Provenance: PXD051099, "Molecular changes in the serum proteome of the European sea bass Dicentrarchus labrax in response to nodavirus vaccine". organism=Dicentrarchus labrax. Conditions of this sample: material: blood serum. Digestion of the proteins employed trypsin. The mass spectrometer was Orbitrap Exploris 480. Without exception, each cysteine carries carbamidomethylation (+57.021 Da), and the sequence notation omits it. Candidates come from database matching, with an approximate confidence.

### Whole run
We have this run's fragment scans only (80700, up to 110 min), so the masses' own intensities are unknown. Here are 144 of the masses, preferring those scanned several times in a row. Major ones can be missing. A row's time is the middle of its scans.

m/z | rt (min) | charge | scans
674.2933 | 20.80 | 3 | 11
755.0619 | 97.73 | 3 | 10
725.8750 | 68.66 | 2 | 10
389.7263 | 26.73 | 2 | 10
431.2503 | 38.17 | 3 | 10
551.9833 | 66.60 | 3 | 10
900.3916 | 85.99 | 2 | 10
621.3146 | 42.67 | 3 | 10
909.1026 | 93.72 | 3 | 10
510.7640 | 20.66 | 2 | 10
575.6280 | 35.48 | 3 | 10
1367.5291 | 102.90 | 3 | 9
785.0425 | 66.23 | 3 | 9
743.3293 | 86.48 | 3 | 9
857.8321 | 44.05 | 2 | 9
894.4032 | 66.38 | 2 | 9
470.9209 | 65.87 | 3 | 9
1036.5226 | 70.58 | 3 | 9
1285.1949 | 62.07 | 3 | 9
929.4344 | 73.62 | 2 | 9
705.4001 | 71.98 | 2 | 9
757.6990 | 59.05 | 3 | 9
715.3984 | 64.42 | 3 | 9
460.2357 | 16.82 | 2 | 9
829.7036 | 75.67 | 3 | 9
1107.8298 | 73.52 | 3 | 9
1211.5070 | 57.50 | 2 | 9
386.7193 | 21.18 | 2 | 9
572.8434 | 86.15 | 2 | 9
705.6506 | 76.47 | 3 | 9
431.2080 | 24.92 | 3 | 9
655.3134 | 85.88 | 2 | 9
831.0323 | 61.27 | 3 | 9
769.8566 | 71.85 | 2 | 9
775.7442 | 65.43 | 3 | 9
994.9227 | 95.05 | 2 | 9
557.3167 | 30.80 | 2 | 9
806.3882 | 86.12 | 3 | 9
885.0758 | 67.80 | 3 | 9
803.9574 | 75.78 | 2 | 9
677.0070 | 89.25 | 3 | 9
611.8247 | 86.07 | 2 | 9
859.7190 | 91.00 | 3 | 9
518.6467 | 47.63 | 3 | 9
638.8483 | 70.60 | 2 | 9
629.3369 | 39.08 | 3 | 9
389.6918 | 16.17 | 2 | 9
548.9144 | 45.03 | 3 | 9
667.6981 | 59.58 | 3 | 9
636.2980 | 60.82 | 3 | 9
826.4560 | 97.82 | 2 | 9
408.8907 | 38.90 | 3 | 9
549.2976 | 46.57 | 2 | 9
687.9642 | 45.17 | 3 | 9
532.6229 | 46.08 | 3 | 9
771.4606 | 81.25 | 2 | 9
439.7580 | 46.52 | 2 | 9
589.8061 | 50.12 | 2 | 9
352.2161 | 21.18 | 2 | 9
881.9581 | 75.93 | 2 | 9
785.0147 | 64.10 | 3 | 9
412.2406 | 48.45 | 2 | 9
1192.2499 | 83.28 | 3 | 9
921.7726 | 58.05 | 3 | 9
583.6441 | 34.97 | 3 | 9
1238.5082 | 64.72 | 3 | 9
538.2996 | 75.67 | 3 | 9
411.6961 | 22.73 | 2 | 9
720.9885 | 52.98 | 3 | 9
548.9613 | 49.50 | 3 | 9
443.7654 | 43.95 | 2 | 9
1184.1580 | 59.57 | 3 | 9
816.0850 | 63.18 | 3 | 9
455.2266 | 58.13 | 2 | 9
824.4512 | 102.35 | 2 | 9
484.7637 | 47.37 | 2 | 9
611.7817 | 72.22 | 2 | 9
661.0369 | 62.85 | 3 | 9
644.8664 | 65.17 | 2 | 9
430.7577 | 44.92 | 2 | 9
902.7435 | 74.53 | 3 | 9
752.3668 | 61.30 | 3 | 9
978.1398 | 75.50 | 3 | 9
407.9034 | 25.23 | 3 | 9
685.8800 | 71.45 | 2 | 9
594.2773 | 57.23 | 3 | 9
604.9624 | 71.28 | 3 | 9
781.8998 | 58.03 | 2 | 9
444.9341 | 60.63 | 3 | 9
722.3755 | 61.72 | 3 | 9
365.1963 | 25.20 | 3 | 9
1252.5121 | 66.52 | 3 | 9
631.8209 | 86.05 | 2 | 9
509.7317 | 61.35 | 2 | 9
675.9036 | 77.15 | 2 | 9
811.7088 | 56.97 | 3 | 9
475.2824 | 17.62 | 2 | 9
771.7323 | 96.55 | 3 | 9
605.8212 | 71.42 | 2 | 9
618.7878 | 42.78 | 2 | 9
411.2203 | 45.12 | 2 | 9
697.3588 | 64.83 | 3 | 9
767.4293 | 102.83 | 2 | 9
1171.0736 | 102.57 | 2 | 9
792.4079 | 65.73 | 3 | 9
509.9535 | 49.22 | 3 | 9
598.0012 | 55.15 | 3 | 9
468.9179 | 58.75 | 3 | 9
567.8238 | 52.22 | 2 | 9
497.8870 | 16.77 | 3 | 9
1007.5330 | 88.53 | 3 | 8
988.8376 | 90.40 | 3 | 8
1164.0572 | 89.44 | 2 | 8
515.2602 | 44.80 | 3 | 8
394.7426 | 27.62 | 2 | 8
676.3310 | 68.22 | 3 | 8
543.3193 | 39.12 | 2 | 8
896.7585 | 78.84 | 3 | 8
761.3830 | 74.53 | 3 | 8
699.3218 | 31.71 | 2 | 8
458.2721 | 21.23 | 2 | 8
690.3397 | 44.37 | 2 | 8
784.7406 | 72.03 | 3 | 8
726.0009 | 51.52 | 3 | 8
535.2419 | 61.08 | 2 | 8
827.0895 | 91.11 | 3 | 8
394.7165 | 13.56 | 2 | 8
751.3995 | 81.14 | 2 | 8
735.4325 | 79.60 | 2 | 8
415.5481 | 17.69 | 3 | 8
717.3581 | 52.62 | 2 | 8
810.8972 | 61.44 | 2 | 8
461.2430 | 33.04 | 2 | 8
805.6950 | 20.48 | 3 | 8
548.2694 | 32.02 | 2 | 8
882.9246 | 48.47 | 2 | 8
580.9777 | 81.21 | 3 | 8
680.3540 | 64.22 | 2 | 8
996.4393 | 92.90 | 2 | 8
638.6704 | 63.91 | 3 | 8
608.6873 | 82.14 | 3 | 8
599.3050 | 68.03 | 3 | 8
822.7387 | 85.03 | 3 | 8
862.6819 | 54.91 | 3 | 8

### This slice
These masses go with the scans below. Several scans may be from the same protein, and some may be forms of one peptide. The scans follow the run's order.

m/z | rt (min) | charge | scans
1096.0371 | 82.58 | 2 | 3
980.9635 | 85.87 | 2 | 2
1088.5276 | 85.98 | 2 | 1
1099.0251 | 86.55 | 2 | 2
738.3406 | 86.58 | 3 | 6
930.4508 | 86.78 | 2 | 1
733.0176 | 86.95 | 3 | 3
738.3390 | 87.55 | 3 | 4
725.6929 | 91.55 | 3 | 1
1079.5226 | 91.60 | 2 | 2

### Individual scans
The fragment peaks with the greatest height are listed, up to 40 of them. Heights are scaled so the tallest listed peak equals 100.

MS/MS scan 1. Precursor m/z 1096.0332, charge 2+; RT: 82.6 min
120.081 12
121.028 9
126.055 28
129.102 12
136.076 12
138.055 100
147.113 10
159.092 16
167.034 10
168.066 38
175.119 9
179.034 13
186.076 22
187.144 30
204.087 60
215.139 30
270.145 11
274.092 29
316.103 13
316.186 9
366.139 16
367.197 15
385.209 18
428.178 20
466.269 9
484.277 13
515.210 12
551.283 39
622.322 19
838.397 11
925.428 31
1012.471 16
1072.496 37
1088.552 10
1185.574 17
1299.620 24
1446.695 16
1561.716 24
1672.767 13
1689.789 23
Peptide call: TLTSVQDFNLFSSEAYGP(+15.99)AK
Reliability: 70%
Other possibilities: something else [30%]
Peaks accounted for: 147.113 (y1), 551.283 (y5), 622.322 (y6), 838.397 (y8), 925.428 (y9), 1072.496 (y10), 1185.574 (y11), 1299.620 (y12), 1446.695 (y13), 1561.716 (y14), 1689.789 (y15), 215.139 (b2), 316.186 (b3), 129.102 (y1-H2O), 1672.767 (y15-NH3), 385.209 (b4-H2O), 484.277 (b5-H2O), 187.144 (a2), 120.081 (immonium F), 136.076 (immonium Y)

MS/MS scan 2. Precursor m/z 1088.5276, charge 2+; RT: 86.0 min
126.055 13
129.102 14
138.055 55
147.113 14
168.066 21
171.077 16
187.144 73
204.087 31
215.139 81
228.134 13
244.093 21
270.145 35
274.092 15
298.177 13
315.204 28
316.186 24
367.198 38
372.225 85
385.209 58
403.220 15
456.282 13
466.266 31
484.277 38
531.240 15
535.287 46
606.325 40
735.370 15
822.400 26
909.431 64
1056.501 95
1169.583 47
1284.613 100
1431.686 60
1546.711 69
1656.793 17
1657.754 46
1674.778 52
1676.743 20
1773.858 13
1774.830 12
Peptide call: TLTSVQDFN(+0.98)LFSSEAYGPAK
Reliability: 99%
Peaks accounted for: 147.113 (y1), 315.204 (y3), 372.225 (y4), 535.287 (y5), 606.325 (y6), 735.370 (y7), 822.400 (y8), 909.431 (y9), 1056.501 (y10), 1169.583 (y11), 1284.613 (y12), 1431.686 (y13), 1546.711 (y14), 1674.778 (y15), 215.139 (b2), 316.186 (b3), 403.220 (b4), 129.102 (y1-H2O), 1657.754 (y15-NH3), 298.177 (b3-H2O), 385.209 (b4-H2O), 484.277 (b5-H2O), 187.144 (a2), 228.134 (int(VQ)), 244.093 (int(QD))

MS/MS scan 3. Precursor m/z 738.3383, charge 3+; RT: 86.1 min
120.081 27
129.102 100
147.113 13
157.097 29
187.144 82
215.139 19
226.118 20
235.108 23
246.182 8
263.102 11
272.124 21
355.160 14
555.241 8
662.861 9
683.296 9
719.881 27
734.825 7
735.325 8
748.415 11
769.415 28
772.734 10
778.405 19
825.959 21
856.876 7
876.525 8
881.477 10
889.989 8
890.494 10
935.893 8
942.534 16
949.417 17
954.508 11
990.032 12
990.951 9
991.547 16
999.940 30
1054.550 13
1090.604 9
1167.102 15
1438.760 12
Peptide call: no peptide assigned

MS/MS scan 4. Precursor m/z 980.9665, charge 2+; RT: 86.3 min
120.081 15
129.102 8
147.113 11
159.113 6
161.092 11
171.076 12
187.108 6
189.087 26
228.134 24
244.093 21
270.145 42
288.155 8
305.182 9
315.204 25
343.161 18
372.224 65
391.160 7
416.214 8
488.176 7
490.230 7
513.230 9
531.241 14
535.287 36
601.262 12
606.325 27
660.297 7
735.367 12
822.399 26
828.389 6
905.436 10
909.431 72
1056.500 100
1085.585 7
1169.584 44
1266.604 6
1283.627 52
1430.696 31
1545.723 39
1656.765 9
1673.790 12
Relative to scan 2, this peptide measures about 215.12 Da lighter. The peaks in common include that scan's y4, y5, y6, y7, y8, y9, y10 and y11.
Peptide call: TSVQDFNLFSSEAYGPAK
Reliability: 99%
Peaks accounted for: 147.113 (y1), 315.204 (y3), 372.224 (y4), 535.287 (y5), 606.325 (y6), 735.367 (y7), 822.399 (y8), 909.431 (y9), 1056.500 (y10), 1169.584 (y11), 1283.627 (y12), 1430.696 (y13), 1545.723 (y14), 1673.790 (y15), 189.087 (b2), 288.155 (b3), 416.214 (b4), 531.241 (b5), 905.436 (b8), 129.102 (y1-H2O), 1266.604 (y12-NH3), 1656.765 (y15-NH3), 828.389 (y15-H2O²⁺), 171.076 (b2-H2O), 270.145 (b3-H2O), 513.230 (b5-H2O), 660.297 (b6-H2O), 161.092 (a2), 159.113 (int(SV-CO)), 187.108 (int(SV)), 228.134 (int(VQ)), 244.093 (int(QD)), 343.161 (int(VQD)), 391.160 (int(QDF)), 490.230 (int(VQDF)), 120.081 (immonium F)

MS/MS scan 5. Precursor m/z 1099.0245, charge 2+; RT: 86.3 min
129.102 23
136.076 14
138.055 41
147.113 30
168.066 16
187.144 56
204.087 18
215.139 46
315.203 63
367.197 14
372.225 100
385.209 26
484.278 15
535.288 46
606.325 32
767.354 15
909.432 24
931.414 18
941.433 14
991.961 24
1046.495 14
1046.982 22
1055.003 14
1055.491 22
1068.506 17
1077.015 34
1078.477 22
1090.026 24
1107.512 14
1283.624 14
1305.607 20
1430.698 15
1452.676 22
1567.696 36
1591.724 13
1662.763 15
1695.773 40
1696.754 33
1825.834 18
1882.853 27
Against scan 2, the neutral mass is about 20.99 Da heavier. Recurring here: that scan's b2, y1, y3, y4, y5, y6 and y9. Moved by the same mass: that scan's y14 to 1567.696, y15 to 1695.773.
Peptide call: TLTSVQDFNLFSSEAYGPAK with a sodium ion in place of a proton (+21.982 Da) (unlocalised)
Reliability: 90%
Peaks accounted for: 147.113 (y1), 315.203 (y3), 372.225 (y4), 535.288 (y5), 606.325 (y6), 909.432 (y9), 1283.624 (y12), 1430.698 (y13), 1567.696 (y14), 1695.773 (y15), 941.433 (y17²⁺), 991.961 (y18²⁺), 215.139 (b2), 767.354 (b7), 1591.724 (b14), 1662.763 (b15), 1825.834 (b16), 1882.853 (b17), 129.102 (y1-H2O), 385.209 (b4-H2O), 484.278 (b5-H2O), 187.144 (a2), 1090.026 (prec-H2O²⁺), 136.076 (immonium Y)

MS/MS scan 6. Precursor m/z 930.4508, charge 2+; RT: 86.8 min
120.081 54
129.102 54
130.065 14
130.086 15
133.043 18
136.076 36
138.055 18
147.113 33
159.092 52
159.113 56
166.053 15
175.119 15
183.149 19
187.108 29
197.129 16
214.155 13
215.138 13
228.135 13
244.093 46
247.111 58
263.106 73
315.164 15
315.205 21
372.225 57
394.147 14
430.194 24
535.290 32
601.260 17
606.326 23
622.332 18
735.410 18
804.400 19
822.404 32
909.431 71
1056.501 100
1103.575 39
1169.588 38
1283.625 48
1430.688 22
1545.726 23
Compared with scan 4, the neutral mass is about 101.03 Da lighter. The peaks in common include that scan's y6, y8, y9, y10, y11, y12, y13 and y14. Shifted by that mass: that scan's b8 to 804.400 (b7 here).
Peptide call: SVQDFNLFSSEAYGPAK
Reliability: 90%
Peaks accounted for: 147.113 (y1), 315.205 (y3), 372.225 (y4), 535.290 (y5), 606.326 (y6), 822.404 (y8), 909.431 (y9), 1056.501 (y10), 1169.588 (y11), 1283.625 (y12), 1430.688 (y13), 1545.726 (y14), 187.108 (b2), 315.164 (b3), 430.194 (b4), 804.400 (b7), 129.102 (y1-H2O), 130.086 (y1-NH3), 159.113 (a2), 228.135 (int(VQ)), 244.093 (int(QD)), 120.081 (immonium F), 136.076 (immonium Y)

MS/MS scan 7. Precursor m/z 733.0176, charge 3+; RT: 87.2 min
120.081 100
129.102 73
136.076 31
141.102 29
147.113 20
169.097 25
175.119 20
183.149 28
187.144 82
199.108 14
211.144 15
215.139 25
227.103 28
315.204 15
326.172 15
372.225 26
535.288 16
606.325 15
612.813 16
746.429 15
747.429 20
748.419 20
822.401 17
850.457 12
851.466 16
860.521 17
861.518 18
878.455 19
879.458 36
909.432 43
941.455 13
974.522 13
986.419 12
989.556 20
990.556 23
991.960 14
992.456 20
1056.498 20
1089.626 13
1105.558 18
Peptide call: TLTSVQDFNLFSSEAYGPAK, carrying a sodium ion in place of a proton (+21.982 Da) at an undetermined site
Reliability: 40%
Other possibilities: something else [60%]
Peaks accounted for: 147.113 (y1), 315.204 (y3), 372.225 (y4), 535.288 (y5), 606.325 (y6), 822.401 (y8), 909.432 (y9), 1056.498 (y10), 991.960 (y18²⁺), 215.139 (b2), 129.102 (y1-H2O), 187.144 (a2), 141.102 (int(PA-CO)), 169.097 (int(PA)), 120.081 (immonium F), 136.076 (immonium Y), 992.456 (y18²⁺ M+1)

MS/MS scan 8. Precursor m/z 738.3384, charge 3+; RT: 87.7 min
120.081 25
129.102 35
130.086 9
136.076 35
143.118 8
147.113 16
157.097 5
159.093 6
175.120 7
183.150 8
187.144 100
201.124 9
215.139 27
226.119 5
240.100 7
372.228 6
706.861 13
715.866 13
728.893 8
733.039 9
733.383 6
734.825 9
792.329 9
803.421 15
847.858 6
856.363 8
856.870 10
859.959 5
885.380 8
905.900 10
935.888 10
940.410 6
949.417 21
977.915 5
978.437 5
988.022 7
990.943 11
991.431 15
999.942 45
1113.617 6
Peptide call: TLTSVQDFNLFSSEAYGPAK, carrying a calcium ion in place of two protons (+37.947 Da) at an undetermined site
Reliability: 40%
Other possibilities: something else [60%]
Peaks accounted for: 147.113 (y1), 372.228 (y4), 856.363 (y15²⁺), 905.900 (y16²⁺), 949.417 (y17²⁺), 999.942 (y18²⁺), 215.139 (b2), 129.102 (y1-H2O), 130.086 (y1-NH3), 201.124 (y2-NH3), 847.858 (y15-NH3²⁺), 940.410 (y17-H2O²⁺), 990.943 (y18-H2O²⁺), 991.431 (y18-NH3²⁺), 187.144 (a2), 226.119 (int(GPA)), 120.081 (immonium F), 136.076 (immonium Y), 856.870 (y15²⁺ M+1)

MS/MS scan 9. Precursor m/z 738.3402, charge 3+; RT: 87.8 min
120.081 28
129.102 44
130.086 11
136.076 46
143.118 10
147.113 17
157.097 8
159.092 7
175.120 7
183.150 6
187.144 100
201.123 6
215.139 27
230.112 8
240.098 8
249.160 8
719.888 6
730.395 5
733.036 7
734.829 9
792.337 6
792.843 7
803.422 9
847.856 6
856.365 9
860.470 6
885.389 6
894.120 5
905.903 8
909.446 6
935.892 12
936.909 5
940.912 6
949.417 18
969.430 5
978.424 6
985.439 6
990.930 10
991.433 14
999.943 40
Peptide call: TLTSVQDFNLFSSEAYGPAK, carrying a calcium ion in place of two protons (+37.947 Da) at an undetermined site
Reliability: 40%
Other possibilities: something else [60%]
Peaks accounted for: 147.113 (y1), 792.337 (y14²⁺), 856.365 (y15²⁺), 905.903 (y16²⁺), 949.417 (y17²⁺), 999.943 (y18²⁺), 215.139 (b2), 129.102 (y1-H2O), 130.086 (y1-NH3), 201.123 (y2-NH3), 847.856 (y15-NH3²⁺), 940.912 (y17-NH3²⁺), 990.930 (y18-H2O²⁺), 991.433 (y18-NH3²⁺), 187.144 (a2), 120.081 (immonium F), 136.076 (immonium Y), 792.843 (y14²⁺ M+1)

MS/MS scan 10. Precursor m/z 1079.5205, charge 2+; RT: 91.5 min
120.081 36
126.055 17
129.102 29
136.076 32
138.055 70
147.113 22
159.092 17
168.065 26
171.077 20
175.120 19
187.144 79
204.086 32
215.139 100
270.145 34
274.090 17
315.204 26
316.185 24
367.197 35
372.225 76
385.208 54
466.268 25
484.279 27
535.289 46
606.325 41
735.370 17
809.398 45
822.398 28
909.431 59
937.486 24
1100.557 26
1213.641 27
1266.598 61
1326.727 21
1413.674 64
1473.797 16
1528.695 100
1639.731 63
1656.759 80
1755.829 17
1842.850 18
Compared with scan 2, the neutral mass is about 18.01 Da lighter. Recurring here: scan 2's y1, y3, y4, y5, y6, y7, y8 and y9. Moved by the same mass: that scan's y12 to 1266.598, y13 to 1413.674, y14 to 1528.695, y15 to 1656.759.
Peptide call: TLTSVQDFN(-17.03)LFSSEAYGPAK
Reliability: 70%
Other possibilities: something else [30%]
Peaks accounted for: 147.113 (y1), 315.204 (y3), 372.225 (y4), 535.289 (y5), 606.325 (y6), 735.370 (y7), 822.398 (y8), 909.431 (y9), 1266.598 (y12), 1413.674 (y13), 1528.695 (y14), 1656.759 (y15), 1755.829 (y16), 1842.850 (y17), 215.139 (b2), 316.185 (b3), 129.102 (y1-H2O), 1639.731 (y15-NH3), 385.208 (b4-H2O), 484.279 (b5-H2O), 187.144 (a2), 120.081 (immonium F), 136.076 (immonium Y)

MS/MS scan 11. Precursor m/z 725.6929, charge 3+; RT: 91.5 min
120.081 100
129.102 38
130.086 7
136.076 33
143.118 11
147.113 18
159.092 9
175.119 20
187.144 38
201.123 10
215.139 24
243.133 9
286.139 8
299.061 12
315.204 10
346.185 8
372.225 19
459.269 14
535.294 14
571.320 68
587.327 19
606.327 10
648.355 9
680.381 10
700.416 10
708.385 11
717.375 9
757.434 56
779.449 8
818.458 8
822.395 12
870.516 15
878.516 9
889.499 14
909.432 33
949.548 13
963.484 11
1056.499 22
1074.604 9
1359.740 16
Relative to scan 2, the neutral mass is about 0.98 Da lighter. Shared peaks include scan 2's y1, y3, y4, y5, y6, y8, y9 and y10.
Peptide call: TLTSVQDFNLFSSEAYGPAK
Reliability: 90%
Peaks accounted for: 147.113 (y1), 315.204 (y3), 372.225 (y4), 535.294 (y5), 606.327 (y6), 822.395 (y8), 909.432 (y9), 1056.499 (y10), 215.139 (b2), 129.102 (y1-H2O), 130.086 (y1-NH3), 201.123 (y2-NH3), 187.144 (a2), 120.081 (immonium F), 136.076 (immonium Y)
Further peaks fit a co-eluting peptide: DGISASVSTPSTGFLGLQLNGR, 3+, precursor 726.38. Ions: 175.119 (y1), 286.139 (b3), 346.185 (y3), 459.269 (y4), 587.327 (y5), 700.416 (y6), 757.434 (y7), 870.516 (y8), 1074.604 (y10), 1359.740 (y13)

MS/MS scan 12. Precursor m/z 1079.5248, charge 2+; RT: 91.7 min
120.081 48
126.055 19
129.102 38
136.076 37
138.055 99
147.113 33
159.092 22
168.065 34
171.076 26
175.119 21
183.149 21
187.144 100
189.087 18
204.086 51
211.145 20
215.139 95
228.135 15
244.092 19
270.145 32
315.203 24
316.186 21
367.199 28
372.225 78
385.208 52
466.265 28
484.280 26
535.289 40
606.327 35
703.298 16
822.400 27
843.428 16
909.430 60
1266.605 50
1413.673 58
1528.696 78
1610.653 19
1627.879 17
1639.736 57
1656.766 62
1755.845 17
Against scan 11, this peptide measures about 17.02 Da lighter. The peaks in common include scan 11's b2, y1, y3, y4, y5, y6, y8 and y9.
Peptide call: TLTSVQDFN(-17.03)LFSSEAYGPAK
Reliability: 70%
Other possibilities: something else [30%]
Peaks accounted for: 147.113 (y1), 315.203 (y3), 372.225 (y4), 535.289 (y5), 606.327 (y6), 822.400 (y8), 909.430 (y9), 1266.605 (y12), 1413.673 (y13), 1528.696 (y14), 1656.766 (y15), 215.139 (b2), 316.186 (b3), 129.102 (y1-H2O), 1639.736 (y15-NH3), 385.208 (b4-H2O), 484.280 (b5-H2O), 187.144 (a2), 171.076 (int(TS-H2O)), 189.087 (int(TS)), 228.135 (int(VQ)), 244.092 (int(QD)), 120.081 (immonium F), 136.076 (immonium Y)

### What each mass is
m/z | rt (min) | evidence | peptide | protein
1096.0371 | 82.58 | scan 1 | TLTSVQDFNLFSSEAYGP(+15.99)AK (uncertain) | Serotransferrin (A0A8C4EEN9), if the peptide is right
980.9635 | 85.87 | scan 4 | TSVQDFNLFSSEAYGPAK | Serotransferrin (A0A8C4EEN9)
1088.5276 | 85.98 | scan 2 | TLTSVQDFN(+0.98)LFSSEAYGPAK | Serotransferrin (A0A8C4EEN9)
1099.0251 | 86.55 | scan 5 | TLTSVQDFNLFSSEAYGPAK with a sodium ion in place of a proton (+21.982 Da) (unlocalised) | Serotransferrin (A0A8C4EEN9)
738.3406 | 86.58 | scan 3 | unlabelled | -
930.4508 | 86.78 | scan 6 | SVQDFNLFSSEAYGPAK | Serotransferrin (A0A8C4EEN9)
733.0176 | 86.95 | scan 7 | TLTSVQDFNLFSSEAYGPAK + a sodium ion in place of a proton (+21.982 Da) (site open) (only a guess) | Serotransferrin (A0A8C4EEN9), if the peptide is right
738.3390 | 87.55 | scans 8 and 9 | TLTSVQDFNLFSSEAYGPAK plus a calcium ion in place of two protons (+37.947 Da), site not determined (only a guess) | Serotransferrin (A0A8C4EEN9), if the peptide is right
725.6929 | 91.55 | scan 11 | TLTSVQDFNLFSSEAYGPAK | Serotransferrin (A0A8C4EEN9)
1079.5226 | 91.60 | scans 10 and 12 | TLTSVQDFN(-17.03)LFSSEAYGPAK (uncertain) | Serotransferrin (A0A8C4EEN9), if the peptide is right

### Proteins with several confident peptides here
- Scans 2, 4, 5, 6 and 11: 3 peptides of Serotransferrin (A0A8C4EEN9). These scans cover residues 274-293 of its 685 residues. Scans 1, 7, 8, 9, 10 and 12 may belong here too.